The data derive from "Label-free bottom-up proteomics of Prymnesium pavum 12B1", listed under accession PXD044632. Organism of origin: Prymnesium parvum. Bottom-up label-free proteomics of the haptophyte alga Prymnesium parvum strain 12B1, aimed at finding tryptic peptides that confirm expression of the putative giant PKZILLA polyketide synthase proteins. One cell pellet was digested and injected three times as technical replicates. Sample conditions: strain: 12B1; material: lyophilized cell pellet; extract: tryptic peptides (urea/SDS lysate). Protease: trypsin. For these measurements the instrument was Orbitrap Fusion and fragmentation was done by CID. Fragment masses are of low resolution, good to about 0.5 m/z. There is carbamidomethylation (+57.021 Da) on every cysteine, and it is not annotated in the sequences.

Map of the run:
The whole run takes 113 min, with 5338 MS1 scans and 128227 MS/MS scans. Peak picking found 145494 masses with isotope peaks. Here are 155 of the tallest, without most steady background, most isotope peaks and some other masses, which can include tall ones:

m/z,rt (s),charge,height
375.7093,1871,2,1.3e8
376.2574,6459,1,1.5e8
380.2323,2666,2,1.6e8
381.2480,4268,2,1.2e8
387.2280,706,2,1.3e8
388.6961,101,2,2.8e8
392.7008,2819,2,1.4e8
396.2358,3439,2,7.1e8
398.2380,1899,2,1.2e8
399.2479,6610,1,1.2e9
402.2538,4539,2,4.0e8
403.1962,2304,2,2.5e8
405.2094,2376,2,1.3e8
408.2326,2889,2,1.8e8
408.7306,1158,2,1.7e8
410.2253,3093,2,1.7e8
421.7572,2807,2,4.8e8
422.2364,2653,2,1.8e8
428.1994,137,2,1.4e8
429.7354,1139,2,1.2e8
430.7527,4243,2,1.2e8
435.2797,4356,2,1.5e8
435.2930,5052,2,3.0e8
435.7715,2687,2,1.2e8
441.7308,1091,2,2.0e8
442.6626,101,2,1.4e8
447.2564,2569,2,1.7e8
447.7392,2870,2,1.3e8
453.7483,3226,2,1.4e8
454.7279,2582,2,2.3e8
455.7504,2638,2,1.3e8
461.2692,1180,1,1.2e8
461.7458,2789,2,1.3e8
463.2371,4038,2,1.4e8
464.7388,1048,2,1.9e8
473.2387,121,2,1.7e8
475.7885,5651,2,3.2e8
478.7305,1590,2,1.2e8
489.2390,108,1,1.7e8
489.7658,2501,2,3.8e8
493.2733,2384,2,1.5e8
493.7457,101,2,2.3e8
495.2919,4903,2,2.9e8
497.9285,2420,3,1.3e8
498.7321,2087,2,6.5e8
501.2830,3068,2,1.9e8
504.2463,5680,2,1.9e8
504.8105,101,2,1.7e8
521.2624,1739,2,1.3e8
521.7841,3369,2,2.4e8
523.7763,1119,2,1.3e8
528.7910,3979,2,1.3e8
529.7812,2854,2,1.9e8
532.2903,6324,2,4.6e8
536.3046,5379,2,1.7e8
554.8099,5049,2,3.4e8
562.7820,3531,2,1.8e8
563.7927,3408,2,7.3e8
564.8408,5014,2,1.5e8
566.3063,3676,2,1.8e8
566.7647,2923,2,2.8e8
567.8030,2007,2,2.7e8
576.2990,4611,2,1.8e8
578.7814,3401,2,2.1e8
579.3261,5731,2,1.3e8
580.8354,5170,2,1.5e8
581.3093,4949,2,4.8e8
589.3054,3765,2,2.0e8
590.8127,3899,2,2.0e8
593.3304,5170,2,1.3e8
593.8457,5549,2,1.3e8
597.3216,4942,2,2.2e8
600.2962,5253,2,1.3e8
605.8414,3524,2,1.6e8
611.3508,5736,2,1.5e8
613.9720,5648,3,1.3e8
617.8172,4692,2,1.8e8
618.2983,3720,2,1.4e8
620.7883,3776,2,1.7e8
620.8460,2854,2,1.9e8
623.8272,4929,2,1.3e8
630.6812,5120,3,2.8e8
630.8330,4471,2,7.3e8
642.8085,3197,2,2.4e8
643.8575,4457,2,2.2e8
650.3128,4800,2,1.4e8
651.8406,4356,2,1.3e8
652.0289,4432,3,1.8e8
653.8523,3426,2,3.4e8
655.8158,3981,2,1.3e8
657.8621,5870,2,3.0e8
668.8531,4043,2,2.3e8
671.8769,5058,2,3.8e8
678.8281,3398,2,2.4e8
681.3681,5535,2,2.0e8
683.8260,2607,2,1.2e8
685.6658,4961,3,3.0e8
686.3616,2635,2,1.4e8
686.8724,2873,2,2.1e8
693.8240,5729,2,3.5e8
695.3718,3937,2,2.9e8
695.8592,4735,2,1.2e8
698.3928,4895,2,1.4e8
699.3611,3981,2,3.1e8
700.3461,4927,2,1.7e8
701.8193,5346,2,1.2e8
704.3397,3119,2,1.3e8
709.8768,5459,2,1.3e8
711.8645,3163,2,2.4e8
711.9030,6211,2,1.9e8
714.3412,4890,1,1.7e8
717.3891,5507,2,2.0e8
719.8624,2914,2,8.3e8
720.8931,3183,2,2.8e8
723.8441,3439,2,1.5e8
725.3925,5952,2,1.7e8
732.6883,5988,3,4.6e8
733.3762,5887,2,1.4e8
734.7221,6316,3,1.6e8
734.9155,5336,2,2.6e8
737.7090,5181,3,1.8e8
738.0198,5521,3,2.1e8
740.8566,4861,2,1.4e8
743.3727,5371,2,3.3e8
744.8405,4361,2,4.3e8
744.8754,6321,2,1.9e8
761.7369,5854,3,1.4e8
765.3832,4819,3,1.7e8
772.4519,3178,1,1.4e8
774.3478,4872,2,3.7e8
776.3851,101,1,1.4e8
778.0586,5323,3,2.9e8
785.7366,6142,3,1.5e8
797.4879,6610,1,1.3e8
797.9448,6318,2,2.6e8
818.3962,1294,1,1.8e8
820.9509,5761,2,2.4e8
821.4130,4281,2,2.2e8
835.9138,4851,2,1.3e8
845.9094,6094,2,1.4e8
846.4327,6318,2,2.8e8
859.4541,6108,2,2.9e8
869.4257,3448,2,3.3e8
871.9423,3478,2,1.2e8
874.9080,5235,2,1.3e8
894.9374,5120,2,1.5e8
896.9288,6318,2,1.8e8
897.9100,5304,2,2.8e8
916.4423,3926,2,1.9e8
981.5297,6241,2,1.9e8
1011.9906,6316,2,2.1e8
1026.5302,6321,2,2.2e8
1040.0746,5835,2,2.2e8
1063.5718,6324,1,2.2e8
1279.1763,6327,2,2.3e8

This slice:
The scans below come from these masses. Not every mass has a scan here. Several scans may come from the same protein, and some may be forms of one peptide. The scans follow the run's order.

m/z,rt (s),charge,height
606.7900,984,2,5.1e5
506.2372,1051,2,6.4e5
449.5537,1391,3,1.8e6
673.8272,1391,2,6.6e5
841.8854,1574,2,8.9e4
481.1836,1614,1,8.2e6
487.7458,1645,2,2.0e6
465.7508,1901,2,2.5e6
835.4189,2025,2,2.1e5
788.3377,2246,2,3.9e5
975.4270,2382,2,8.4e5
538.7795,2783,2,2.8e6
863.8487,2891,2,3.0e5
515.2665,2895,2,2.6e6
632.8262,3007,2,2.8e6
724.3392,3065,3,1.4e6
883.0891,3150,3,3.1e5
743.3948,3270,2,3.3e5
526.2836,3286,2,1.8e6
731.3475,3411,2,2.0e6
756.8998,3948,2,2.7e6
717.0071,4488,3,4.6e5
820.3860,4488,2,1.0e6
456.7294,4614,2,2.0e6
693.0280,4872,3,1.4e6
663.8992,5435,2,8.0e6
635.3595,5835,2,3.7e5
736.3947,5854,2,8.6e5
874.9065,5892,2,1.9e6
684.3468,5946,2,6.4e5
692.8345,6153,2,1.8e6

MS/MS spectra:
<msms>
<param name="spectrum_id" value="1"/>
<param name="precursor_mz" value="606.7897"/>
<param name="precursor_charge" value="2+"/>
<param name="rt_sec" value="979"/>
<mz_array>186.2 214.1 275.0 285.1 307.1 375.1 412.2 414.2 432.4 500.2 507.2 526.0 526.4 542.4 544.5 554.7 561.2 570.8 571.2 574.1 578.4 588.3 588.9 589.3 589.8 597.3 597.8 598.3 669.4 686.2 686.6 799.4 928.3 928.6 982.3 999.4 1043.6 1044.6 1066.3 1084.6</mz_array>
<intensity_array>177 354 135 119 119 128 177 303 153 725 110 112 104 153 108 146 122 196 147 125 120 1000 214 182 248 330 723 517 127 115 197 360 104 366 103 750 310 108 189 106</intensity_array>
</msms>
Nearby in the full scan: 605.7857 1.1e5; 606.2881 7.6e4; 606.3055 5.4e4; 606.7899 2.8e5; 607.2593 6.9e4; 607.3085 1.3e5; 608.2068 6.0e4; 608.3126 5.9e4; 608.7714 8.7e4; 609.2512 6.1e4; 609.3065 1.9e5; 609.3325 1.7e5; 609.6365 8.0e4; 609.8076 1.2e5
Assigned peaks:
y(2) +QK	275.0
y(3) +H	412.2
y(5) +CN	686.2
y(6) +L	799.4
y(7) +E	928.6
y(8) +A	999.4
y(8)^2	500.2
b(2) +NV	214.1
b(3) +A	285.1
b(4) +E	414.2
b(6)-H2O	669.4
a(2)	186.2
prec-H2O^2	597.8
Suggested sequence: NVAELCNHQK (99%)
Protein: DNA topoisomerase 1 (AB1Y20_000763, A0AB34KAH0)

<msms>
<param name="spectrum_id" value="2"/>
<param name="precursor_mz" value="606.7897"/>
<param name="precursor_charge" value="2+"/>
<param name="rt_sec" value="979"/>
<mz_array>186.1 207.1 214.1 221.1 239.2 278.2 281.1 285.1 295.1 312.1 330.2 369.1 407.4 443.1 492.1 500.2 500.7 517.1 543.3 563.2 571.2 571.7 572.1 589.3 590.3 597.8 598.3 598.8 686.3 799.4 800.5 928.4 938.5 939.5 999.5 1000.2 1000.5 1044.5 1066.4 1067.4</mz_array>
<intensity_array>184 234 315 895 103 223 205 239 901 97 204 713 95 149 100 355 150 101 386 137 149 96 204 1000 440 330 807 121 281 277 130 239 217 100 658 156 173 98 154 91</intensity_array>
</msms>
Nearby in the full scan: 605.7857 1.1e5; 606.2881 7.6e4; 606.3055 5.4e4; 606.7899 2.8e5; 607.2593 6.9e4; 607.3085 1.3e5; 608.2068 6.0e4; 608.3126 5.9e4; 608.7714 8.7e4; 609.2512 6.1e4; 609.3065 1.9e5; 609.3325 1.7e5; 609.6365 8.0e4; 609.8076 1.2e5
The same precursor as scan 1 and at about the same time. Shared peaks include scan 1's b(2), b(3), y(5), y(6), y(7), y(8) and y(8)^2.
Assigned peaks:
y(5)	686.3
y(6) +L	799.4
y(7) +E	928.4
y(8) +A	999.5
y(8)^2	500.2
b(2) +NV	214.1
b(3) +A	285.1
b(8)	938.5
b(9) +Q	1066.4
a(2)	186.1
prec-H2O^2	597.8
y(6) isotope	800.5
b(8) isotope	939.5
b(9) isotope	1067.4
Suggested sequence: NVAELCNHQK (99%)
Protein: DNA topoisomerase 1 (AB1Y20_000763, A0AB34KAH0)

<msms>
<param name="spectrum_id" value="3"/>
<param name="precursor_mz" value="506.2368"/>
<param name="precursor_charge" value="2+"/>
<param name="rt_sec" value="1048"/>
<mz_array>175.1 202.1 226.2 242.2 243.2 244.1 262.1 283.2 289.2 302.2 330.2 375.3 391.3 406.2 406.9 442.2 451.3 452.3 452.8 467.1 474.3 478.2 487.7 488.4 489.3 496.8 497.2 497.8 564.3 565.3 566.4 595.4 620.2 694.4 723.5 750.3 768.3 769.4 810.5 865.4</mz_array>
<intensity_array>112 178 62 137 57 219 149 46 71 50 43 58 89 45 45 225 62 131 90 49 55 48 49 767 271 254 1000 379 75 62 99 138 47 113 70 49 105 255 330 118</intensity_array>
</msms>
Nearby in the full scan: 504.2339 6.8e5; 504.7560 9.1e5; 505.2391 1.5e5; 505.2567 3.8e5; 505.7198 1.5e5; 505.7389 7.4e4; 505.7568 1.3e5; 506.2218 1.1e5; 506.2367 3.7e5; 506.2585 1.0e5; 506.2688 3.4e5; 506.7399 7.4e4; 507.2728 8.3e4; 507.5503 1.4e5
Assigned peaks:
y(2) +DK	262.1
y(3) +I	375.3
y(5) +GY	595.4
y(6) +Q	723.5
y(7) +S	810.5
b(2) +SN	202.1
b(3) +S	289.2
b(5) +QG	474.3
b(7) +YI	750.3
b(8) +D	865.4
y(2)-H2O	244.1
prec-H2O^2	497.2
Suggested sequence: SNSQGYIDK (99%)
Protein: Ion transport domain-containing protein (AB1Y20_002365, A0AB34J8Y3)

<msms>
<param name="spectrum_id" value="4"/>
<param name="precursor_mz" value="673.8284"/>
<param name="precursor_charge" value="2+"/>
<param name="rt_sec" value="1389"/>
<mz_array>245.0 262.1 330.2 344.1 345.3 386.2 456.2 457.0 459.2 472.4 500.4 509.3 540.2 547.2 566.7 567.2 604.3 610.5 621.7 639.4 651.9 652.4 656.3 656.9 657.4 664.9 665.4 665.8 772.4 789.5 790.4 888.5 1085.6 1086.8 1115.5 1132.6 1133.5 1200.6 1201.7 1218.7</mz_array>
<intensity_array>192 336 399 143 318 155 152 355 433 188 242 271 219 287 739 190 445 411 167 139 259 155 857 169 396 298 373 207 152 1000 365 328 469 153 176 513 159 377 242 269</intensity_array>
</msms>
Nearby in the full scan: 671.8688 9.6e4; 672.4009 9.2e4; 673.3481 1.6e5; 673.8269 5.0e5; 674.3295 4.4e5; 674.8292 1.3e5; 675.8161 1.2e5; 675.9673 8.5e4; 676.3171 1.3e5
Assigned peaks:
y(2) +DK	262.1
y(4) +RE	547.2
y(5) +G	604.3
y(7) +NA	789.5
y(8) +V	888.5
y(9)^2 +E	509.3
y(10) +D	1132.6
y(10)^2	566.7
b(3) +TLD	330.2
b(4) +E	459.2
b(10)	1085.6
b(11) +D	1200.6
y(2)-NH3	245.0
y(7)-H2O^2	386.2
y(9)-H2O^2	500.4
y(10)-NH3	1115.5
b(5)-H2O	540.2
a(8) or y(7)-NH3	772.4
prec-H2O^2	664.9
y(7) isotope	790.4
b(10) isotope	1086.8
y(10) isotope	1133.5
b(11) isotope	1201.7
Suggested sequence: TLDEVNAGREDK (99%)
Protein: Homoserine dehydrogenase (AB1Y20_001378, A0AB34KCE0)

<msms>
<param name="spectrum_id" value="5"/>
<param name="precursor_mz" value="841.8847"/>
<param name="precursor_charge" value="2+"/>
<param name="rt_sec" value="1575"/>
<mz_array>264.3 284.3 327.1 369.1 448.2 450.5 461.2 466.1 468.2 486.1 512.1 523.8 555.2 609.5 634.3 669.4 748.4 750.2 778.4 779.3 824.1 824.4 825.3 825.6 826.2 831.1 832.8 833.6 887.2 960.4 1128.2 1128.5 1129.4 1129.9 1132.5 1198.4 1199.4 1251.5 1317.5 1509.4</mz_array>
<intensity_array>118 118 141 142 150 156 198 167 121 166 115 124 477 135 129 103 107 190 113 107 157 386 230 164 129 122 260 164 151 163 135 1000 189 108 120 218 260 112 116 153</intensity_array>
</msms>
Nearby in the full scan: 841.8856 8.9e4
Assigned peaks:
y(4)	461.2
y(10)	960.4
y(12) +PA	1128.5
b(6)	555.2
b(7)-H2O	634.3
a(4)	327.1
prec-H2O^2	832.8
y(12) isotope	1129.4
Suggested sequence: PDAAAEPAEANGGASAQR (90%)
Protein: Uncharacterized protein (AB1Y20_016136, A0AB34K307)

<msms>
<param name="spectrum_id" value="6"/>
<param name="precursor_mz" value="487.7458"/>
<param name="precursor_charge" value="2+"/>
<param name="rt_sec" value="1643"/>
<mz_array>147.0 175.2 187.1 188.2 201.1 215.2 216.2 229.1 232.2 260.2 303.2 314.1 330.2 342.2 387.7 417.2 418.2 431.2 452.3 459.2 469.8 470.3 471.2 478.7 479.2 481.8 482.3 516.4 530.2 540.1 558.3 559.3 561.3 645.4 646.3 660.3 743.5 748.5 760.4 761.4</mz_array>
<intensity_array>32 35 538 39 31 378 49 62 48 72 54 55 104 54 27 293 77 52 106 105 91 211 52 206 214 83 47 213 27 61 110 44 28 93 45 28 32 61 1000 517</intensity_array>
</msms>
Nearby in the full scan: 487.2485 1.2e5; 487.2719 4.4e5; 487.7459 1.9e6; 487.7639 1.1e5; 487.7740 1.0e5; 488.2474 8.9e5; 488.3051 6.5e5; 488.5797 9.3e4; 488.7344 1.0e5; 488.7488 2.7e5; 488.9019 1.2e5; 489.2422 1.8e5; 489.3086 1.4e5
Against scan 4, this peptide measures about 372.17 Da lighter. Shared peaks include scan 4's b(3) and b(4). Moved by the same mass: that scan's y(4) to 175.2 (y(1) here), y(5) to 232.2 (y(2) here), y(7) to 417.2 (y(4) here), y(8) to 516.4 (y(5) here), y(10) to 760.4 (y(7) here).
Assigned peaks:
y(1) +R	175.2
y(2) +G	232.2
y(3) +A	303.2
y(4) +N	417.2
y(5) +V	516.4
y(6) +E	645.4
y(7) +D	760.4
b(2) +TL	215.2
b(3) +D	330.2
b(4) +E	459.2
b(5) +V	558.3
b(7) +NA	743.5
a(2)	187.1
a(4)	431.2
prec-H2O^2	478.7
y(4) isotope	418.2
b(5) isotope	559.3
y(6) isotope	646.3
y(7) isotope	761.4
Suggested sequence: TLDEVNAGR (99%)
Protein: Homoserine dehydrogenase (AB1Y20_001378, A0AB34KCE0)

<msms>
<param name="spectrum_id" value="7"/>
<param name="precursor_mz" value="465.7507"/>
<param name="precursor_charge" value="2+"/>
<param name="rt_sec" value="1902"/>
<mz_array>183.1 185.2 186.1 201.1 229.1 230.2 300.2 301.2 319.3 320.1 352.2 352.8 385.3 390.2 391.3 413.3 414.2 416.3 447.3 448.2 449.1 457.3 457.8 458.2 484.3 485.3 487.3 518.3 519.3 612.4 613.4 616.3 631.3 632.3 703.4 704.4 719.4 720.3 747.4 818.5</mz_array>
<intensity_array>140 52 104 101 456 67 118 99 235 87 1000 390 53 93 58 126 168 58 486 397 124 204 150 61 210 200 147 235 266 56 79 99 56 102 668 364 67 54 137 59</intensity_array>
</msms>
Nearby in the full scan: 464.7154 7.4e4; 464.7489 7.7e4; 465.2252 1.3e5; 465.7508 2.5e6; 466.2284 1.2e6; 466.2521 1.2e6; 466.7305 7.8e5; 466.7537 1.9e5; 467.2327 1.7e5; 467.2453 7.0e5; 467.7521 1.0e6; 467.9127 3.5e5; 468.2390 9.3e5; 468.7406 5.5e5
Assigned peaks:
y(3) +GSR	319.3
y(4) +A	390.2
y(5) +G	447.3
y(6) +A	518.3
y(7) +L	631.3
b(3) +LGE	300.2
b(4) +L	413.3
b(5) +A	484.3
b(7) +GA	612.4
y(7)-H2O	613.4
a(4)	385.3
Suggested sequence: LGELAGAGSR (99%)
Protein: t-SNARE coiled-coil homology domain-containing protein (AB1Y20_016694, A0AB34IDR0)

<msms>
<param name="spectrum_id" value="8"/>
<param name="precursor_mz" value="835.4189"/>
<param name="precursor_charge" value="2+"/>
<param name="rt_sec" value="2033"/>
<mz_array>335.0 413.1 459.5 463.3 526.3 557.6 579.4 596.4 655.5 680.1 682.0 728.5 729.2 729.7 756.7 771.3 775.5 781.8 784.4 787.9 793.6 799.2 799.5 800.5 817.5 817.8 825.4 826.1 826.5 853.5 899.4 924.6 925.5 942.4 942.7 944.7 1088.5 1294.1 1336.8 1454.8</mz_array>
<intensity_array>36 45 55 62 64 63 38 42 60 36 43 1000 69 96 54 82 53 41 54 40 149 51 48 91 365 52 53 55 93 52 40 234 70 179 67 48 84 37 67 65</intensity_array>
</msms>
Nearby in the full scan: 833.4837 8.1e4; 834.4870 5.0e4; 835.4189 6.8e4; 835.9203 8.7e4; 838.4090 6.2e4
Assigned peaks:
y(4)	463.3
y(7) +PPA	728.5
y(8) +A	799.5
b(7)	526.3
b(9) +EE	784.4
b(11) +SA	942.4
b(10)-H2O	853.5
b(11)-H2O	924.6
prec-H2O^2	826.5
Suggested sequence: VAAAAAAEESAPPAQTSK (90%)
Protein: RNA helicase (AB1Y20_012862, A0AB34IJT3)

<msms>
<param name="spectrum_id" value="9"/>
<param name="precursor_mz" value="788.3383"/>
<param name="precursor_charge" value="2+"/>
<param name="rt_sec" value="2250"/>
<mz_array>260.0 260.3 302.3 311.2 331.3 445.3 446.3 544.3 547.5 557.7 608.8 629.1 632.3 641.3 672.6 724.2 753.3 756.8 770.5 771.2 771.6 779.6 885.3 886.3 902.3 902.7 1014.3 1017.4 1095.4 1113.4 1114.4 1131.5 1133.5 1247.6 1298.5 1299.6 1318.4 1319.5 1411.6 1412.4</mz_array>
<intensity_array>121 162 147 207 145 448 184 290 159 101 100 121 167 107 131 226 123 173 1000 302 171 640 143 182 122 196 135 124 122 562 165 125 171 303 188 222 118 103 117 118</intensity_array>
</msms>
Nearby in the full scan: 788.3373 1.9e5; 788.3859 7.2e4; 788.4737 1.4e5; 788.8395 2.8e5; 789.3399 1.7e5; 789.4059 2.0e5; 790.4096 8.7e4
Assigned peaks:
y(2) +IK	260.3
y(3) +A	331.3
y(4) +N	445.3
y(5) +V	544.3
y(6) +Q	672.6
y(8) +DD	902.7
y(9) +D	1017.4
y(11) +DD	1247.6
y(12) +A	1318.4
y(13)^2 +Q	724.2
b(10)	1131.5
y(7)-NH3	770.5
b(3)-H2O	311.2
b(7)-H2O	771.2
b(8)-H2O	886.3
b(9)-H2O	1014.3
b(10)-H2O	1113.4
b(12)-H2O	1298.5
b(12)-NH3	1299.6
b(13)-H2O	1411.6
prec-H2O^2	779.6
y(4) isotope	446.3
b(10)-H2O isotope	1114.4
y(12) isotope	1319.5
Suggested sequence: EQADDDDDQVNAIK (99%)
Protein: Ion transport domain-containing protein (AB1Y20_002365, A0AB34J8Y3)

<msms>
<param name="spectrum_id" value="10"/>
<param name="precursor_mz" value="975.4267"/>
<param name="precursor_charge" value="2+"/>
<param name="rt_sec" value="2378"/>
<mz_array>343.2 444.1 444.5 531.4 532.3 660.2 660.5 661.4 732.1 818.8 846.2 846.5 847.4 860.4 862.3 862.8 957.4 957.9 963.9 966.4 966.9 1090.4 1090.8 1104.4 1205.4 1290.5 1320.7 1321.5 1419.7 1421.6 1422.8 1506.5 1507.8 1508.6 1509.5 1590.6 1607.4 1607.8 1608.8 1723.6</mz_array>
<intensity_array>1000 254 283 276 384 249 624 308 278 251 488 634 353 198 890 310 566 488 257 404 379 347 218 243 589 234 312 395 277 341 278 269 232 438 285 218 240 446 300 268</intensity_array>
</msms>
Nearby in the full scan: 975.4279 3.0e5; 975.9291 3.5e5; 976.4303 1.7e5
Assigned peaks:
y(3) +PAR	343.2
y(4) +T	444.5
y(5) +S	531.4
y(6) +E	660.5
y(8) +GE	846.5
y(10) +DE	1090.4
y(11) +D	1205.4
y(12) +D	1320.7
y(13) +T	1421.6
y(14) +S	1508.6
y(15)^2 +Q	818.8
y(16) +S	1723.6
y(16)^2	862.3
b(8)	860.4
b(10) +DE	1104.4
b(12) +GE	1290.5
b(13) +E	1419.7
b(14) +S	1506.5
b(15) +T	1607.8
b(9)-H2O	957.4
b(15)-NH3	1590.6
prec-H2O^2	966.4
y(6) isotope	661.4
y(8) isotope	847.4
y(13) isotope	1422.8
y(14) isotope	1509.5
b(15) isotope	1608.8
Suggested sequence: LISQSTDDDEGEESTPAR (99%)
Protein: Ion transport domain-containing protein (AB1Y20_002365, A0AB34J8Y3)

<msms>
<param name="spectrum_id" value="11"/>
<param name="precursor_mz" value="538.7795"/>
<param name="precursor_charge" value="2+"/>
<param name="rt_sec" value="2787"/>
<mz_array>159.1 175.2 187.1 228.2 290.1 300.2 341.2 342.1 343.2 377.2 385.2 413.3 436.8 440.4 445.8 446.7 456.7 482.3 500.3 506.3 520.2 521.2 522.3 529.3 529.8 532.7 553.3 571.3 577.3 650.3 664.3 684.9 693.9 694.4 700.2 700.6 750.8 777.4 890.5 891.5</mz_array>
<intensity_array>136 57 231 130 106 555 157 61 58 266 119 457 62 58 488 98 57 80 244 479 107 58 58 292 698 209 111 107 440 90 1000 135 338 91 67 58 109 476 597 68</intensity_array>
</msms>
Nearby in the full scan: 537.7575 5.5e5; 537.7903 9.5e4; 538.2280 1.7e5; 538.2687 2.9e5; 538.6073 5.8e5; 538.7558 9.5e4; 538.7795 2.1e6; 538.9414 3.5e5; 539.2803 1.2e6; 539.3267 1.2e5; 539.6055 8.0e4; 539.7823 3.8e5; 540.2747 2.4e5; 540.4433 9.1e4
Assigned peaks:
y(1) +R	175.2
y(2) +D	290.1
y(3) +S	377.2
y(4) +E	506.3
y(5) +A	577.3
y(6) +S	664.3
y(7) +L	777.4
y(8) +L	890.5
y(8)^2	445.8
b(2) +SV	187.1
b(3) +L	300.2
b(4) +L	413.3
b(5) +S	500.3
b(6) +A	571.3
b(7) +E	700.2
y(8)-H2O^2	436.8
b(5)-H2O	482.3
b(6)-H2O	553.3
a(2)	159.1
prec-H2O^2	529.8
y(8) isotope	891.5
Suggested sequence: SVLLSAESDR (99%)
Protein: Ion transport domain-containing protein (AB1Y20_002365, A0AB34J8Y3)

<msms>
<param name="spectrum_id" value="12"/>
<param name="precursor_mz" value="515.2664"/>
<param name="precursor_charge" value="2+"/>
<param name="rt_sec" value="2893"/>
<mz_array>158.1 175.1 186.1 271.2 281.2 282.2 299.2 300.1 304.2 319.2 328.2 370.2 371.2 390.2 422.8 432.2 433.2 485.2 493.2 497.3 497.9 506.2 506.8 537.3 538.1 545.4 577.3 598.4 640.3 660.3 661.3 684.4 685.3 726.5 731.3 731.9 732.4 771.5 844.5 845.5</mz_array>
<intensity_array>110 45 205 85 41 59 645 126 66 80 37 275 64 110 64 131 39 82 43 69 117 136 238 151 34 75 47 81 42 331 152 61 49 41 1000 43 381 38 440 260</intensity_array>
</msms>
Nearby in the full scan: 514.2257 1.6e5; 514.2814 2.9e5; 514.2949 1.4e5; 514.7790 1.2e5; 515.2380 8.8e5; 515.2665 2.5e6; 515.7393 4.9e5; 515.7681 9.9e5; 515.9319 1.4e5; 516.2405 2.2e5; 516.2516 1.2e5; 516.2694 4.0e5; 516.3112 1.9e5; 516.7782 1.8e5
Assigned peaks:
y(1) +R	175.1
y(2) +E	304.2
y(3) +Q	432.2
y(4) +I	545.4
y(5) +D	660.3
y(6) +A	731.3
y(7) +L	844.5
y(7)^2	422.8
b(2) +NA	186.1
b(3) +L	299.2
b(4) +A	370.2
b(5) +D	485.2
b(6) +I	598.4
b(7) +Q	726.5
b(3)-H2O	281.2
b(3)-NH3	282.2
a(3)	271.2
a(2) or y(1)-NH3	158.1
prec-H2O^2	506.2
b(4) isotope	371.2
y(3) isotope	433.2
y(5) isotope	661.3
y(7) isotope	845.5
Suggested sequence: NALADIQER (99%)
Protein: t-SNARE coiled-coil homology domain-containing protein (AB1Y20_016694, A0AB34IDR0)

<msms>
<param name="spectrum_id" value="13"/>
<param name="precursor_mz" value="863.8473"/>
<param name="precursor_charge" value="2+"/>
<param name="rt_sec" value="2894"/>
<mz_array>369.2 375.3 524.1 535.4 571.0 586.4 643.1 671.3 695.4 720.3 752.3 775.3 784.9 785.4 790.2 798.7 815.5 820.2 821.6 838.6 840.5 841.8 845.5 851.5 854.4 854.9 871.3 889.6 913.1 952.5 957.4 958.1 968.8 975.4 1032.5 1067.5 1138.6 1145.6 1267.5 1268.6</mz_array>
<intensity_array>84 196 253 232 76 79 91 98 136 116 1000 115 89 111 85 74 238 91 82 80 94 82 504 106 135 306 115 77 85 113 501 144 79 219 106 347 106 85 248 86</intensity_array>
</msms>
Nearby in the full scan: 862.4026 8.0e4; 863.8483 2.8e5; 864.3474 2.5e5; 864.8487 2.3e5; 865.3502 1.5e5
Assigned peaks:
y(3) +SLR	375.3
y(4) +C	535.4
y(5) +C	695.4
y(6) +G	752.3
y(7) +V	851.5
y(8) +T	952.5
y(9) +D	1067.5
y(10) +A	1138.6
y(11) +E	1267.5
b(7)	775.3
b(9) +TV	975.4
b(10) +G	1032.5
b(9)-H2O	957.4
prec-H2O^2	854.9
y(11) isotope	1268.6
Suggested sequence: NTDEEADTVGCCSLR (99%)
Protein: DNA topoisomerase 1 (AB1Y20_000763, A0AB34KAH0)

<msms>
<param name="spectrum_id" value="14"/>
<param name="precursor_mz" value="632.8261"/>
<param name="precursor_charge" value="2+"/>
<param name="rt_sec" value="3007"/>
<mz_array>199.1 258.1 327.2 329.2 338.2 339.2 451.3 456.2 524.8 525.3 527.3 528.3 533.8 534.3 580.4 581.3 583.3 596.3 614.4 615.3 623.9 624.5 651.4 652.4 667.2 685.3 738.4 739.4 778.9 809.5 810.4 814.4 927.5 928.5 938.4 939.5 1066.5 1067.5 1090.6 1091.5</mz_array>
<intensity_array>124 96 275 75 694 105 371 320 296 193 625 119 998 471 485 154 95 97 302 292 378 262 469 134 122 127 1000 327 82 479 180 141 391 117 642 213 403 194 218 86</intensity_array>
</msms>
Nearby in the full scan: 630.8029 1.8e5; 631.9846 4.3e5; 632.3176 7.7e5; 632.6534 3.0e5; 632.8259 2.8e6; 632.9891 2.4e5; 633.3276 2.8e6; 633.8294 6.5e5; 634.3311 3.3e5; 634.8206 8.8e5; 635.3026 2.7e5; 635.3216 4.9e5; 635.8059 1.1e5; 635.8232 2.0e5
Assigned peaks:
y(2) +YR	338.2
y(3) +L	451.3
y(4) +E	580.4
y(5) +A	651.4
y(6) +S	738.4
y(7) +A	809.5
y(8) +E	938.4
y(9) +Q	1066.5
y(9)^2	533.8
y(10)^2 +V	583.3
b(2) +VV	199.1
b(3) +Q	327.2
b(4) +E	456.2
b(5) +A	527.3
b(6) +S	614.4
b(7) +A	685.3
b(8) +E	814.4
b(9) +L	927.5
b(10) +Y	1090.6
y(9)-H2O^2	524.8
b(6)-H2O	596.3
prec-H2O^2	623.9
b(5) isotope	528.3
y(4) isotope	581.3
y(5) isotope	652.4
y(6) isotope	739.4
y(7) isotope	810.4
b(9) isotope	928.5
y(8) isotope	939.5
y(9) isotope	1067.5
b(10) isotope	1091.5
Suggested sequence: VVQEASAELYR (99%)
Protein: Ion transport domain-containing protein (AB1Y20_002365, A0AB34J8Y3)

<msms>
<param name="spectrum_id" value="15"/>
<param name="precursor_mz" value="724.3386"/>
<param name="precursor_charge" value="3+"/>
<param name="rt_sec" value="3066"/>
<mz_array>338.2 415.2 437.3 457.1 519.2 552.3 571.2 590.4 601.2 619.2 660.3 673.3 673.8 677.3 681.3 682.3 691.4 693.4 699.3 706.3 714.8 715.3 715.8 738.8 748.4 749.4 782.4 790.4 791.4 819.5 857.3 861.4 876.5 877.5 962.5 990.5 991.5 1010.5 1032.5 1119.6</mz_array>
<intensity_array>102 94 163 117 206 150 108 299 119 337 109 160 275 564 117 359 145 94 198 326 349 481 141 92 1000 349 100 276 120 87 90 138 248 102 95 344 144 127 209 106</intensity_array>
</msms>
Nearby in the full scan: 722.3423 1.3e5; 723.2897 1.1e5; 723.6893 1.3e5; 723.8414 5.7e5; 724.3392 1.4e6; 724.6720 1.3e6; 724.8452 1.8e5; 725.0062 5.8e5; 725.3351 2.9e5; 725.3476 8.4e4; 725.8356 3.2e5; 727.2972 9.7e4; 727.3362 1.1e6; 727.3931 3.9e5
Assigned peaks:
y(4)	519.2
y(5) +A	590.4
y(6) +S	677.3
y(7) +I	790.4
y(8) +A	861.4
y(9) +T	962.5
y(16)^3	601.2
b(12)^2	691.4
y(6)-NH3	660.3
y(12)-H2O^2	673.8
b(13)-H2O^2	738.8
b(14)-H2O^2	782.4
Suggested sequence: QIEQNHGECLTAISAEQSR (90%)
Protein: t-SNARE coiled-coil homology domain-containing protein (AB1Y20_016694, A0AB34IDR0)

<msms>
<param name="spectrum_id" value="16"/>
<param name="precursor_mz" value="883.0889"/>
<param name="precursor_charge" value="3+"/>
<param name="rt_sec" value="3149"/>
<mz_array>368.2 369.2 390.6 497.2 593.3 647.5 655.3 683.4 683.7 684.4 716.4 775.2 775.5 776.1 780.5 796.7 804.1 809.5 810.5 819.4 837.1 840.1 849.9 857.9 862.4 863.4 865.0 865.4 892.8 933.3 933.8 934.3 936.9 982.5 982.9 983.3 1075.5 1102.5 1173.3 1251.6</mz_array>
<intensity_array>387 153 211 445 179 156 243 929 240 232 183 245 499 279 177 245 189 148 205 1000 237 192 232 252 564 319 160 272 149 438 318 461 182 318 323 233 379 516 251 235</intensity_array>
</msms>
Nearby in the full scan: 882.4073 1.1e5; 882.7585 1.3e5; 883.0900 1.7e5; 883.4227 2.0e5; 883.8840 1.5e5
Assigned peaks:
y(7)	775.5
y(8) +S	862.4
y(9) +A	933.3
y(11) +AA	1075.5
y(17)^2	837.1
y(19)^2 +PP	934.3
y(20)^2 +P	982.9
y(23)^2 +PAA	1102.5
b(7)	683.4
b(8) +P	780.5
b(8)^2	390.6
b(19)^2	892.8
b(20)^2 +S	936.9
y(8) isotope	863.4
Suggested sequence: SVEKPAAPPPPQEGGEAAASGGDLEER via the M+1 peak (90%)
Protein: RNA helicase (AB1Y20_012862, A0AB34IJT3)

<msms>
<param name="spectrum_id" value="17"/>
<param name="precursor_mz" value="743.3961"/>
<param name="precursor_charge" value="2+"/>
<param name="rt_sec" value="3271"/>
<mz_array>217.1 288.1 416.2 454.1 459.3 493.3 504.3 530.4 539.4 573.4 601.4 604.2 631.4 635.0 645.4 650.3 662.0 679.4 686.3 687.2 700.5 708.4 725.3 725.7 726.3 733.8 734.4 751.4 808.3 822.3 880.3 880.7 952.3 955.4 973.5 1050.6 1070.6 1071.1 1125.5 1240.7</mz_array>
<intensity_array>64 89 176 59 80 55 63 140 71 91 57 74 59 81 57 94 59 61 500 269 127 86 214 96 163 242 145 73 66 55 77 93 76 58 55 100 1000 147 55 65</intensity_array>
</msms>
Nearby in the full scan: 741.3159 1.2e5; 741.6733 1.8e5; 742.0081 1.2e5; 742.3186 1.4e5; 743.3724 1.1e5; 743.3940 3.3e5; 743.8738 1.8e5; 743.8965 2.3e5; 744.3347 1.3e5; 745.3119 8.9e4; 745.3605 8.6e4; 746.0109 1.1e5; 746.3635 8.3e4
Assigned peaks:
y(4)	459.3
y(5) +A	530.4
y(6) +A	601.4
y(7) +V	700.5
y(10) +SSV	973.5
y(11) +P	1070.6
b(2) +SE	217.1
b(3) +A	288.1
b(4) +Q	416.2
b(13)	1240.7
prec-H2O^2	734.4
Suggested sequence: SEAQPSSVVAANVVK (99%)
Protein: ADP,ATP carrier protein (AB1Y20_013107, A0AB34IMH3)

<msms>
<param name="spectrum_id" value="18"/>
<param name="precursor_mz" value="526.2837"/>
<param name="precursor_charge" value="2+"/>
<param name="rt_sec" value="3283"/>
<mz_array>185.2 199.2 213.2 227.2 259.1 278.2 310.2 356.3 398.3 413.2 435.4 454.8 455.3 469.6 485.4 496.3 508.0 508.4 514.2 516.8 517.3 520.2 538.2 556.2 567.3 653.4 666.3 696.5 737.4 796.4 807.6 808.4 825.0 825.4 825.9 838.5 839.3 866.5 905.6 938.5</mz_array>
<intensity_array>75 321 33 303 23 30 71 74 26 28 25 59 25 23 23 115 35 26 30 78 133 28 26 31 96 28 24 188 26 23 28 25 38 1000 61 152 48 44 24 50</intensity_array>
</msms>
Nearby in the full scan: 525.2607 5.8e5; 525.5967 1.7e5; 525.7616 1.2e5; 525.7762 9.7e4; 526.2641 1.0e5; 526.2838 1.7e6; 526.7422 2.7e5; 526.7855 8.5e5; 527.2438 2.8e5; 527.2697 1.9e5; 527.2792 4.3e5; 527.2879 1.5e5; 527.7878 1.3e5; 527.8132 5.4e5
Assigned peaks:
y(2) +YK	310.2
y(4) +SV	496.3
y(5) +A	567.3
y(6) +E	696.5
y(7) +E	825.4
y(7)^2	413.2
y(8) +L	938.5
b(2) +LL	227.2
b(3) +E	356.3
b(4) +E	485.4
b(5) +A	556.2
b(8) +SVY	905.6
b(5)-H2O	538.2
a(2)	199.2
prec-H2O^2	517.3
Suggested sequence: LLEEASVYK (99%)
Protein: Ion transport domain-containing protein (AB1Y20_002365, A0AB34J8Y3)

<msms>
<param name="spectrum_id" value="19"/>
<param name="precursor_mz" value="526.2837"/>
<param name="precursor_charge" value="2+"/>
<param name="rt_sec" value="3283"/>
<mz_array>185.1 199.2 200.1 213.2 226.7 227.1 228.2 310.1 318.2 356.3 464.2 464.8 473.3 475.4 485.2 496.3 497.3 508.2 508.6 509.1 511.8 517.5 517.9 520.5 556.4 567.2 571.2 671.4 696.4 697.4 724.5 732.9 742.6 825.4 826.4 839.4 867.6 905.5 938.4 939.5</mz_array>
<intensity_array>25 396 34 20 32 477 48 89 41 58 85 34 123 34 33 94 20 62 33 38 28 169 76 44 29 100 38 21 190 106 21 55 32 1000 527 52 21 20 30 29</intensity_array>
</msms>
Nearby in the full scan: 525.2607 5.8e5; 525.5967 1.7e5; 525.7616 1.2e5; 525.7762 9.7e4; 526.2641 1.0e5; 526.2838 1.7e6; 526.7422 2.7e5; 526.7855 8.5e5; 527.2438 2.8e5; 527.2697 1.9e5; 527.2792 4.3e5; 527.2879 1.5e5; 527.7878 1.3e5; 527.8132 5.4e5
Same precursor as scan 18 and at about the same time. Recurring here: that scan's b(4), b(5), b(8), y(2), y(4), y(5), y(6) and y(7).
Assigned peaks:
y(2) +YK	310.1
y(4) +SV	496.3
y(5) +A	567.2
y(6) +E	696.4
y(7) +E	825.4
b(2) +LL	227.1
b(3) +E	356.3
b(4) +E	485.2
b(5) +A	556.4
b(8) +SVY	905.5
b(7)-H2O	724.5
a(2)	199.2
prec-H2O^2	517.5
y(4) isotope	497.3
y(6) isotope	697.4
y(7) isotope	826.4
Suggested sequence: LLEEASVYK (99%)
Protein: Ion transport domain-containing protein (AB1Y20_002365, A0AB34J8Y3)

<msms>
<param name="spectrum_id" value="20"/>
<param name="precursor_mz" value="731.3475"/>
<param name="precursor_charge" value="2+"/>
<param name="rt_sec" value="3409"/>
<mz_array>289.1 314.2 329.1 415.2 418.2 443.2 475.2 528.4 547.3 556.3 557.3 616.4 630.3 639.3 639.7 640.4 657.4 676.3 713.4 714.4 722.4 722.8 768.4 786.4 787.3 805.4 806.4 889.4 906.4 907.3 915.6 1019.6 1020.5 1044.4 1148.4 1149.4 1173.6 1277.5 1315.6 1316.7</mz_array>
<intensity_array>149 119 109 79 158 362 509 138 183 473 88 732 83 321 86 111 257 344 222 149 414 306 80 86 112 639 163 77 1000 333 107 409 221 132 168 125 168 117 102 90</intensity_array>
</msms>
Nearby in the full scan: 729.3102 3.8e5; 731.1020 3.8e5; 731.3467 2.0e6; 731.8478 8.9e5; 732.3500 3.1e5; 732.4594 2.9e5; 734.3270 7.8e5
Assigned peaks:
y(3) +AAK	289.1
y(4) +E	418.2
y(5) +E	547.3
y(6) +E	676.3
y(7) +E	805.4
y(8) +T	906.4
y(9) +L	1019.6
y(10) +E	1148.4
y(11) +E	1277.5
b(3) +LAE	314.2
b(4) +E	443.2
b(5) +L	556.3
b(6) +T	657.4
b(7) +E	786.4
b(8) +E	915.6
b(9) +E	1044.4
b(10) +E	1173.6
b(12) +AA	1315.6
y(7)-H2O	787.3
y(8)-NH3	889.4
y(11)-H2O^2	630.3
b(7)-H2O	768.4
a(4)	415.2
a(5)	528.4
y(11)^2 or b(6)-H2O	639.3
prec-H2O^2	722.4
b(5) isotope	557.3
y(7) isotope	806.4
y(8) isotope	907.3
y(9) isotope	1020.5
y(10) isotope	1149.4
b(12) isotope	1316.7
Suggested sequence: LAEELTEEEEAAK (99%)
Protein: Ion transport domain-containing protein (AB1Y20_002365, A0AB34J8Y3)

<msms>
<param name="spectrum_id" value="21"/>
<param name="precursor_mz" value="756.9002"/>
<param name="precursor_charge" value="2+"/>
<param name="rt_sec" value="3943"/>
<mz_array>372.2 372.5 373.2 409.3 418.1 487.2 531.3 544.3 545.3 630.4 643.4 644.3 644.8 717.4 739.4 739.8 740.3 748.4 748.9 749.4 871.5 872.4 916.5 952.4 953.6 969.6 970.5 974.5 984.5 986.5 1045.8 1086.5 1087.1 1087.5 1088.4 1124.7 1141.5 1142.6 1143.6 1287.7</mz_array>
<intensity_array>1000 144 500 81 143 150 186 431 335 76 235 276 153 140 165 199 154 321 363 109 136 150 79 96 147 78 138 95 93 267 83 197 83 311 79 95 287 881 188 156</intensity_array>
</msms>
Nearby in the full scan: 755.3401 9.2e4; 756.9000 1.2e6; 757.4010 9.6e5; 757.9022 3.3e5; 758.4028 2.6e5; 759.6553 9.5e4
Assigned peaks:
y(4)	372.2
y(5) +D	487.2
y(6) +G	544.3
y(7) +V	643.4
y(9) +NN	871.5
y(11) +TN	1086.5
b(9)	969.6
b(11) +GD	1141.5
b(4)-H2O	409.3
b(9)-NH3	952.4
b(7)-NH3 or y(8)-H2O	739.4
prec-NH3^2	748.9
Suggested sequence: LLSLTNNNVGDPGAK (90%)
Protein: Ion transport domain-containing protein (AB1Y20_002365, A0AB34J8Y3)

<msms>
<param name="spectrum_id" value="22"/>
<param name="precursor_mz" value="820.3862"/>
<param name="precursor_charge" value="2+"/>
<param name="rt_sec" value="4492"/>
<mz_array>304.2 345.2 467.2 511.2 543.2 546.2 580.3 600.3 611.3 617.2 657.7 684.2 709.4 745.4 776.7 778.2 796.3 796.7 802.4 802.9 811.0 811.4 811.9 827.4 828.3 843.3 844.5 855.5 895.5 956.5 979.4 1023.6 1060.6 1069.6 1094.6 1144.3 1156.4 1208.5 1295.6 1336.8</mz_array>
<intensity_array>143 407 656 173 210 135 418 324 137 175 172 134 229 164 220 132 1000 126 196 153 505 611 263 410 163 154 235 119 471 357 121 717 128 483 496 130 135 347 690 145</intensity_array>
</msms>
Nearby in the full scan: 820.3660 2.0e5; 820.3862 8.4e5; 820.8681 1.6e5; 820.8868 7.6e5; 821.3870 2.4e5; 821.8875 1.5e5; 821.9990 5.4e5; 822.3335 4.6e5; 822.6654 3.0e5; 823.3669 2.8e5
Assigned peaks:
y(2) +ER	304.2
y(3) +Y	467.2
y(4) +L	580.3
y(5) +E	709.4
y(6) +S	796.3
y(7) +V	895.5
y(8) +Q	1023.6
y(9) +A	1094.6
y(10) +N	1208.5
y(11) +S	1295.6
b(3) +CAL	345.2
b(5) +SN	546.2
b(6) +A	617.2
b(7) +Q	745.4
b(8) +V	844.5
b(10) +SE	1060.6
b(12) +LY	1336.8
b(6)-NH3	600.3
b(8)-NH3	827.4
prec-H2O^2	811.4
b(8)-NH3 isotope	828.3
Suggested sequence: CALSNAQVSELYER (99%)
Protein: Ion transport domain-containing protein (AB1Y20_002365, A0AB34J8Y3)

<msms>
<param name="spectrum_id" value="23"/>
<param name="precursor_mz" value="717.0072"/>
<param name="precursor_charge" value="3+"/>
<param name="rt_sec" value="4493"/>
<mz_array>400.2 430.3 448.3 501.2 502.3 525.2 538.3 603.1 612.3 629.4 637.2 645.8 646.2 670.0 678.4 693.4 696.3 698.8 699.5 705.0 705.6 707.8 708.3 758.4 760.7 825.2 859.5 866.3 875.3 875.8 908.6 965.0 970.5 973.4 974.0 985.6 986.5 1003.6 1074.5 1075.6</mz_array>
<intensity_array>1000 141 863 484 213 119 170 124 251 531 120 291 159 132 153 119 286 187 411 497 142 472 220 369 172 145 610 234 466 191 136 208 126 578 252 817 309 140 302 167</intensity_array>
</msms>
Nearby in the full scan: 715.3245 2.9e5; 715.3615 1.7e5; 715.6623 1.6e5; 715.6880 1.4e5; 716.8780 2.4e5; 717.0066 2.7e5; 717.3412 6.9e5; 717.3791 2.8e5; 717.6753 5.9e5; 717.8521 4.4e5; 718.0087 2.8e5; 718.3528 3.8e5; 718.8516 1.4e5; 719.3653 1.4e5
Assigned peaks:
y(4)	400.2
y(5) +T	501.2
y(6) +Q	629.4
y(7) +E	758.4
y(8) +T	859.5
y(8)^2	430.3
y(19)^3	693.4
b(9)	1003.6
b(10) +A	1074.5
b(12)^2 +SE	645.8
b(13)^2 +T	696.3
b(14)^2 +E	760.7
b(15)^2 +Q	825.2
b(16)^2 +T	875.3
b(18)^2 +PV	973.4
y(6)-NH3	612.3
y(9)-H2O	970.5
Suggested sequence: AGQLSDHFFASETEQTPVGK (90%)
Protein: Protein kinase domain-containing protein (AB1Y20_005560, A0AB34J4I5)

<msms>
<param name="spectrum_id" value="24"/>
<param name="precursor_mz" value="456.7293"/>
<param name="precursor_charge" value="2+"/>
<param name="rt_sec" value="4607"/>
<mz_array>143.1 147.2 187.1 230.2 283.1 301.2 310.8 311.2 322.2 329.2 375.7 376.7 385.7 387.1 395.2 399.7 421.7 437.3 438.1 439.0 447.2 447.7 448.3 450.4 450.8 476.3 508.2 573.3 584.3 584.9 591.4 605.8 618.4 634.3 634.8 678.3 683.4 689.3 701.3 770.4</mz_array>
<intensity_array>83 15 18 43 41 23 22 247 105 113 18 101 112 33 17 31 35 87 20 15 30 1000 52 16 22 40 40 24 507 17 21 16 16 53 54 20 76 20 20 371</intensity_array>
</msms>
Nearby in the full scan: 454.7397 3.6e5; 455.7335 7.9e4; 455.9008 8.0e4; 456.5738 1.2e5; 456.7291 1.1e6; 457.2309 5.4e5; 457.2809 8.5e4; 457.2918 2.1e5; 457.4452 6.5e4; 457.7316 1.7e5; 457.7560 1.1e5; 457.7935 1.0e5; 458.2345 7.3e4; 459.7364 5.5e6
Assigned peaks:
y(2) +FR	322.2
y(3) +D	437.3
y(4) +F	584.3
y(5) +V	683.4
y(6) +S	770.4
y(6)^2	385.7
b(2) +AA	143.1
b(3) +S	230.2
b(4) +V	329.2
b(5) +F	476.3
b(6) +D	591.4
y(6)-H2O^2	376.7
b(4)-H2O	311.2
b(6)-H2O	573.3
a(4)	301.2
prec-H2O^2	447.7
y(3) isotope	438.1
Suggested sequence: AASVFDFR (99%)
Protein: Ion transport domain-containing protein (AB1Y20_002365, A0AB34J8Y3)

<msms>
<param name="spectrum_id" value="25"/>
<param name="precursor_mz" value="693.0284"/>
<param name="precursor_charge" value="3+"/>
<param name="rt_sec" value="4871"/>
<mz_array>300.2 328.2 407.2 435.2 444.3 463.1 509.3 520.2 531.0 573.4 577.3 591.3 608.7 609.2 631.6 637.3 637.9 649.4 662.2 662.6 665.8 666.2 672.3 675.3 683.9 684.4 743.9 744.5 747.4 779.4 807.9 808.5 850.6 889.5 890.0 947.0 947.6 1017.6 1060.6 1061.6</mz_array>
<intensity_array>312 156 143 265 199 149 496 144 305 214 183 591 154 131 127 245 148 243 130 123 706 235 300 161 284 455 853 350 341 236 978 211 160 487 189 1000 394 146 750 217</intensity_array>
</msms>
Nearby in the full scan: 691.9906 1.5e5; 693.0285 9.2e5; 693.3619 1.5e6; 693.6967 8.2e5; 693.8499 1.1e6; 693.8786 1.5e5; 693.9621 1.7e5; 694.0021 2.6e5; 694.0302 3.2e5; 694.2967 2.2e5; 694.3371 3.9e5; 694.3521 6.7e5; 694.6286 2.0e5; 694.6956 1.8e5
Assigned peaks:
y(4)	444.3
y(5) +E	573.4
y(7) +NY	850.6
y(9) +PI	1060.6
y(9)^2	531.0
y(10)^2 +R	608.7
y(11)^2 +G	637.3
y(12)^2 +G	665.8
y(14)^2 +VG	743.9
y(15)^2 +A	779.4
y(16)^2 +G	807.9
y(17)^2 +Y	889.5
y(18)^2 +D	947.0
b(3) +ALD	300.2
b(4) +Y	463.1
b(6) +GA	591.3
b(8) +VG	747.4
b(11) +GGR	1017.6
b(11)^2	509.3
b(14)-H2O^2	662.6
b(5) or y(15)^3	520.2
y(9) isotope	1061.6
Suggested sequence: ALDYGAVGGGRPINYEAVVR (99%)
Protein: ADP,ATP carrier protein (AB1Y20_013107, A0AB34IMH3)

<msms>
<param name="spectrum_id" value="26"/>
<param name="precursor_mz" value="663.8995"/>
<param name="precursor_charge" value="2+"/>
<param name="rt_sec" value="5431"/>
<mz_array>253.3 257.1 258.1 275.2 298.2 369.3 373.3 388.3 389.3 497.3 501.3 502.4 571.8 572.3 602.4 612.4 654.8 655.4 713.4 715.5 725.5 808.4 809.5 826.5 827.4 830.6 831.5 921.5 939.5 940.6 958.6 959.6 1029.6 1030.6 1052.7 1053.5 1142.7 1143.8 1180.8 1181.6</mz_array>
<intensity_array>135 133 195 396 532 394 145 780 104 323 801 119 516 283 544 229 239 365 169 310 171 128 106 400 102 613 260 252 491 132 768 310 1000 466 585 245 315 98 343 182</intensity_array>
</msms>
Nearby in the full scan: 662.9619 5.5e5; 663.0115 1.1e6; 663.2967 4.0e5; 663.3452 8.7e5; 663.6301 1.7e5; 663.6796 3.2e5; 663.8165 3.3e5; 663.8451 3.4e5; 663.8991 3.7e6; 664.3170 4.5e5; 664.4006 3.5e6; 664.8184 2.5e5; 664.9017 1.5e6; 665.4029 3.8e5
Assigned peaks:
y(2) +QK	275.2
y(3) +I	388.3
y(4) +L	501.3
y(5) +T	602.4
y(6) +L	715.5
y(7) +D	830.6
y(8) +Q	958.6
y(9) +A	1029.6
y(10) +I	1142.7
y(10)^2	571.8
b(3) +ALI	298.2
b(4) +A	369.3
b(5) +Q	497.3
b(6) +D	612.4
b(7) +L	725.5
b(8) +T	826.5
b(9) +L	939.5
b(10) +I	1052.7
b(11) +Q	1180.8
y(2)-H2O	257.1
y(2)-NH3	258.1
b(8)-H2O	808.4
b(9)-H2O	921.5
prec-H2O^2	655.4
y(3) isotope	389.3
y(4) isotope	502.4
b(8) isotope	827.4
y(7) isotope	831.5
b(9) isotope	940.6
y(8) isotope	959.6
y(9) isotope	1030.6
b(10) isotope	1053.5
y(10) isotope	1143.8
b(11) isotope	1181.6
Suggested sequence: ALIAQDLTLIQK (99%)
Protein: Homoserine dehydrogenase (AB1Y20_001378, A0AB34KCE0)

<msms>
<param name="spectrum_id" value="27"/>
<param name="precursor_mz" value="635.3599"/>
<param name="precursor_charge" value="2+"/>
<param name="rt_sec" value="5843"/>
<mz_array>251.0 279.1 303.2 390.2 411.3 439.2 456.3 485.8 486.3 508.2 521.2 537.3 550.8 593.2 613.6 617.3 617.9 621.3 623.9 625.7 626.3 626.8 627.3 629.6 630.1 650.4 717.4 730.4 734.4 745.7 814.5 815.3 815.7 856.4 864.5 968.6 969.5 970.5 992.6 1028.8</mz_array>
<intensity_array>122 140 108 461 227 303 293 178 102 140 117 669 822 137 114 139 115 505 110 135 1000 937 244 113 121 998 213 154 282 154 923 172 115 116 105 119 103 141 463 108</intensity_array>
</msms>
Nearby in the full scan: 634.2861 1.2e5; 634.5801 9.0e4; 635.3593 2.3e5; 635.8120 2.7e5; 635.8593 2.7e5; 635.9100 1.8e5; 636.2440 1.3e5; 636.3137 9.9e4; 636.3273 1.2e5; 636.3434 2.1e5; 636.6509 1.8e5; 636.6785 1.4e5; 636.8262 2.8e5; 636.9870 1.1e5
Assigned peaks:
y(5)	521.2
y(7) +PV	717.4
y(8) +P	814.5
y(10) +DV	1028.8
b(4)	456.3
b(6) +PP	650.4
y(4)-H2O	390.2
b(4)-NH3	439.2
prec-H2O^2	626.3
y(8) isotope	815.3
Suggested sequence: QLDVPPVLGFGK (90%)
Protein: peptidylprolyl isomerase (AB1Y20_008243, A0AB34ITM6)

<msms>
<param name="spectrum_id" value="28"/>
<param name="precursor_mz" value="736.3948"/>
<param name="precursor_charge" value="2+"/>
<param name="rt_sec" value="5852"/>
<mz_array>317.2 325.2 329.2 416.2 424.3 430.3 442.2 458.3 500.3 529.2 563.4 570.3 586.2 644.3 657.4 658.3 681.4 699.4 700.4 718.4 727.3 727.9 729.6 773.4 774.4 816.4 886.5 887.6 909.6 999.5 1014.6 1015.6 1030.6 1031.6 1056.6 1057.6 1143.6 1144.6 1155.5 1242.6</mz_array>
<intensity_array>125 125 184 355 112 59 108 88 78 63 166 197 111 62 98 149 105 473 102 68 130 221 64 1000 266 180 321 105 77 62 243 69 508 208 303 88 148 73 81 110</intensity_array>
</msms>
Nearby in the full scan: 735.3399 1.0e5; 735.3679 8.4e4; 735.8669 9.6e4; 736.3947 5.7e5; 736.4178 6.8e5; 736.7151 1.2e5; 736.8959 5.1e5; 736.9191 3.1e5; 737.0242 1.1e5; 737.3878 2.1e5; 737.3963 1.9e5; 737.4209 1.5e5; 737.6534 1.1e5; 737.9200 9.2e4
Assigned peaks:
y(3) +PGR	329.2
y(4) +S	416.2
y(5) +F	563.4
y(7) +PI	773.4
y(8) +L	886.5
y(9) +Q	1014.6
y(11) +DL	1242.6
b(4)	458.3
b(5) +Q	586.2
b(6) +L	699.4
b(8) +PI	909.6
b(9) +F	1056.6
b(10) +S	1143.6
y(6)-H2O	658.3
b(6)-H2O	681.4
a(3)	317.2
a(4)	430.3
prec-H2O^2	727.3
b(6) isotope	700.4
y(7) isotope	774.4
y(8) isotope	887.6
y(9) isotope	1015.6
b(9) isotope	1057.6
b(10) isotope	1144.6
Suggested sequence: TQDLQLPIFSPGR (99%)
Protein: Ion transport domain-containing protein (AB1Y20_002365, A0AB34J8Y3)

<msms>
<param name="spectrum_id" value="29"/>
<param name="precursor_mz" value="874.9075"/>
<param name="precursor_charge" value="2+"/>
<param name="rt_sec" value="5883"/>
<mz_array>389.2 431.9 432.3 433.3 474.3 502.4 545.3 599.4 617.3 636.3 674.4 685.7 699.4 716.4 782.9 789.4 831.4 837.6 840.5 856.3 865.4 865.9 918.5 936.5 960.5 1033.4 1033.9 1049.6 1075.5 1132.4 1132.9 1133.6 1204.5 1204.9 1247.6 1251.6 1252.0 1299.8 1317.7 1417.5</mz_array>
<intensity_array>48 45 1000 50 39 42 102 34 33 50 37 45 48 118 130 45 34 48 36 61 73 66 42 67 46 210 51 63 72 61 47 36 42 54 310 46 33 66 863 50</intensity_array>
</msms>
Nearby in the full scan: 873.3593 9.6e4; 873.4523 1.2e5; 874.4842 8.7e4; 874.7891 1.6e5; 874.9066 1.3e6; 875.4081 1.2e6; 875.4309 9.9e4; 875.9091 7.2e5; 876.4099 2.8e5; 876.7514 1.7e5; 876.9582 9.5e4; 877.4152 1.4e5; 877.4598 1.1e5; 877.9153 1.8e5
Assigned peaks:
y(3) +PCR	432.3
y(4) +I	545.3
y(5) +E	674.4
y(6) +D	789.4
y(7) +E	918.5
y(8) +D	1033.4
y(9) +V	1132.4
y(10) +D	1247.6
y(13)^2 +FGI	782.9
b(4)	389.2
b(5) +I	502.4
b(6) +D	617.3
b(7) +V	716.4
b(8) +D	831.4
b(9) +E	960.5
b(10) +D	1075.5
b(11) +E	1204.5
b(12) +I	1317.7
b(6)-H2O	599.4
b(7)-NH3	699.4
b(12)-H2O	1299.8
a(5)	474.3
y(3) isotope	433.3
Suggested sequence: LAFGIDVDEDEIPCR (99%)
Protein: Homoserine dehydrogenase (AB1Y20_001378, A0AB34KCE0)

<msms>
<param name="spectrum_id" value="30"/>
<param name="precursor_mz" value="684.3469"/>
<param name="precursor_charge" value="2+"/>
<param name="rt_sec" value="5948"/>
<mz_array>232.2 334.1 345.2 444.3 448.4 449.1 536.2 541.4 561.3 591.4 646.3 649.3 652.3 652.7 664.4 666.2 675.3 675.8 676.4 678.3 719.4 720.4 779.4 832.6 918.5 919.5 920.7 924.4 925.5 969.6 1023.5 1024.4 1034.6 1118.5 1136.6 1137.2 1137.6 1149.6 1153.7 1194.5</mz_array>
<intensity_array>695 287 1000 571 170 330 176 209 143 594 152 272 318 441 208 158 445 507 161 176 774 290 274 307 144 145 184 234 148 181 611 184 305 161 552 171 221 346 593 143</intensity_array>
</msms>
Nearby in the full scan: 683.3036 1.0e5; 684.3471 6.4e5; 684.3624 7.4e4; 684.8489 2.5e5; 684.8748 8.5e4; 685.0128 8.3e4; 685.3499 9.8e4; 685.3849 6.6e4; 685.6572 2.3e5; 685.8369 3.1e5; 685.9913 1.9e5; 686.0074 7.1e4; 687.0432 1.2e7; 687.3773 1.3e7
Assigned peaks:
y(2) +GR	232.2
y(3) +L	345.2
y(4) +V	444.3
y(5) +F	591.4
y(6) +Q	719.4
y(7) +I	832.6
y(8) +S	919.5
y(9) +D	1034.6
y(10) +D	1149.6
b(3) +FAD	334.1
b(4) +D	449.1
b(5) +S	536.2
b(6) +I	649.3
b(8) +QF	924.4
b(9) +V	1023.5
b(10) +L	1136.6
b(10)-H2O	1118.5
prec-H2O^2	675.8
y(6) isotope	720.4
b(8) isotope	925.5
b(9) isotope	1024.4
Suggested sequence: FADDSIQFVLGR (99%)
Protein: peptidylprolyl isomerase (AB1Y20_008243, A0AB34ITM6)

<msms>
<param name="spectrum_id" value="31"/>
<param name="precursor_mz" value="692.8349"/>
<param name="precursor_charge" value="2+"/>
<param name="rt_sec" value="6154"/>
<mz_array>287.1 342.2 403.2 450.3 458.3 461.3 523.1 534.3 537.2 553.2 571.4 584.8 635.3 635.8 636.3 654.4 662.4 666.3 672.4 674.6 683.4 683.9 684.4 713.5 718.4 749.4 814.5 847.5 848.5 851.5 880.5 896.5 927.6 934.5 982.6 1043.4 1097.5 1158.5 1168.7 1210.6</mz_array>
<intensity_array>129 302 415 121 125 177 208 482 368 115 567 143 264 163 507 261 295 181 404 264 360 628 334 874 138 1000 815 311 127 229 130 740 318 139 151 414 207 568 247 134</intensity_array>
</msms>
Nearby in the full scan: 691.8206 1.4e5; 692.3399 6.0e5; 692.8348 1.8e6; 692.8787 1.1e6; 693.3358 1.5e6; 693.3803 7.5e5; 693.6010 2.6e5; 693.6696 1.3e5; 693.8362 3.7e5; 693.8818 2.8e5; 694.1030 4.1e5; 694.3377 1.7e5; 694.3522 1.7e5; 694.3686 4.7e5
Assigned peaks:
y(3) +NNR	403.2
y(4) +M	534.3
y(5) +Q	662.4
y(6) +S	749.4
y(7) +F	896.5
y(8) +F	1043.4
y(9) +D	1158.5
b(3) +LLD	342.2
b(5) +FF	636.3
b(7) +SQ	851.5
b(8) +M	982.6
b(10) +NN	1210.6
a(4)	461.3
prec-H2O^2	683.9
Suggested sequence: LLDFFSQMNNR (99%)
Protein: Ion transport domain-containing protein (AB1Y20_002365, A0AB34J8Y3)

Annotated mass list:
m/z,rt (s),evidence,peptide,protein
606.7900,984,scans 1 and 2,NVAELCNHQK,DNA topoisomerase 1 (A0AB34KAH0)
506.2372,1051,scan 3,SNSQGYIDK,Ion transport domain-containing protein (A0AB34J8Y3)
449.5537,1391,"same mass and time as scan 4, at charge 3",TLDEVNAGREDK,Homoserine dehydrogenase (A0AB34KCE0)
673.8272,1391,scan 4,TLDEVNAGREDK,Homoserine dehydrogenase (A0AB34KCE0)
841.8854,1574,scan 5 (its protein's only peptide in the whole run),PDAAAEPAEANGGASAQR,Uncharacterized protein (A0AB34K307) (rests on one peptide)
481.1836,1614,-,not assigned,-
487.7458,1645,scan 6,TLDEVNAGR,Homoserine dehydrogenase (A0AB34KCE0)
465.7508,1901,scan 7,LGELAGAGSR,t-SNARE coiled-coil homology domain-containing protein (A0AB34IDR0)
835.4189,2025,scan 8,VAAAAAAEESAPPAQTSK,RNA helicase (A0AB34IJT3)
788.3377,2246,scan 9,EQADDDDDQVNAIK,Ion transport domain-containing protein (A0AB34J8Y3)
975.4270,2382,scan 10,LISQSTDDDEGEESTPAR,Ion transport domain-containing protein (A0AB34J8Y3)
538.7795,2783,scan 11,SVLLSAESDR,Ion transport domain-containing protein (A0AB34J8Y3)
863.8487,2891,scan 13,NTDEEADTVGCCSLR,DNA topoisomerase 1 (A0AB34KAH0)
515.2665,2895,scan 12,NALADIQER,t-SNARE coiled-coil homology domain-containing protein (A0AB34IDR0)
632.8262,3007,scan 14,VVQEASAELYR,Ion transport domain-containing protein (A0AB34J8Y3)
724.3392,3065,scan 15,QIEQNHGECLTAISAEQSR,t-SNARE coiled-coil homology domain-containing protein (A0AB34IDR0)
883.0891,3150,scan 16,SVEKPAAPPPPQEGGEAAASGGDLEER via the M+1 peak,RNA helicase (A0AB34IJT3)
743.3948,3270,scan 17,SEAQPSSVVAANVVK,"ADP,ATP carrier protein (A0AB34IMH3)"
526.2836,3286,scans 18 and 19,LLEEASVYK,Ion transport domain-containing protein (A0AB34J8Y3)
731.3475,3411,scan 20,LAEELTEEEEAAK,Ion transport domain-containing protein (A0AB34J8Y3)
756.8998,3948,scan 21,LLSLTNNNVGDPGAK,Ion transport domain-containing protein (A0AB34J8Y3)
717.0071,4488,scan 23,AGQLSDHFFASETEQTPVGK,Protein kinase domain-containing protein (A0AB34J4I5)
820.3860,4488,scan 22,CALSNAQVSELYER,Ion transport domain-containing protein (A0AB34J8Y3)
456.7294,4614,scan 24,AASVFDFR,Ion transport domain-containing protein (A0AB34J8Y3)
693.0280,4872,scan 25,ALDYGAVGGGRPINYEAVVR,"ADP,ATP carrier protein (A0AB34IMH3)"
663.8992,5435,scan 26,ALIAQDLTLIQK,Homoserine dehydrogenase (A0AB34KCE0)
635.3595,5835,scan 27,QLDVPPVLGFGK,peptidylprolyl isomerase (A0AB34ITM6)
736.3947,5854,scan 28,TQDLQLPIFSPGR,Ion transport domain-containing protein (A0AB34J8Y3)
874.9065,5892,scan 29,LAFGIDVDEDEIPCR,Homoserine dehydrogenase (A0AB34KCE0)
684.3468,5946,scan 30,FADDSIQFVLGR,peptidylprolyl isomerase (A0AB34ITM6)
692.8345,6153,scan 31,LLDFFSQMNNR,Ion transport domain-containing protein (A0AB34J8Y3)

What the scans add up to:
- Scans 1, 2 and 13: 2 peptides of DNA topoisomerase 1 (AB1Y20_000763, A0AB34KAH0). These scans cover residues 495-509 and 631-640 of its 749 residues.
- Scans 3, 9, 10, 11, 14, 18, 19, 20, 21, 22, 24, 28 and 31: 12 peptides of Ion transport domain-containing protein (AB1Y20_002365, A0AB34J8Y3). These scans cover residues 48-60, 86-103, 177-186, 332-345, 366-378, 405-412, 633-647, 655-663, 733-743, 836-844, 1330-1343 and 1345-1355 of its 1389 residues.
- Scans 4, 6, 26 and 29: 4 peptides of Homoserine dehydrogenase (AB1Y20_001378, A0AB34KCE0). These scans cover residues 146-169 and 258-272 of its 469 residues.
- Scans 7, 12 and 15: 3 peptides of t-SNARE coiled-coil homology domain-containing protein (AB1Y20_016694, A0AB34IDR0). These scans cover residues 59-68, 108-126 and 250-258 of its 386 residues.
- Scans 8 and 16: 2 peptides of RNA helicase (AB1Y20_012862, A0AB34IJT3). These scans cover residues 110-127 and 528-554 of its 1615 residues.
- Scans 17 and 25: 2 peptides of ADP,ATP carrier protein (AB1Y20_013107, A0AB34IMH3). These scans cover residues 141-155 and 267-286 of its 343 residues.
- Scans 27 and 30: 2 peptides of peptidylprolyl isomerase (AB1Y20_008243, A0AB34ITM6). These scans cover residues 288-299 and 323-334 of its 363 residues.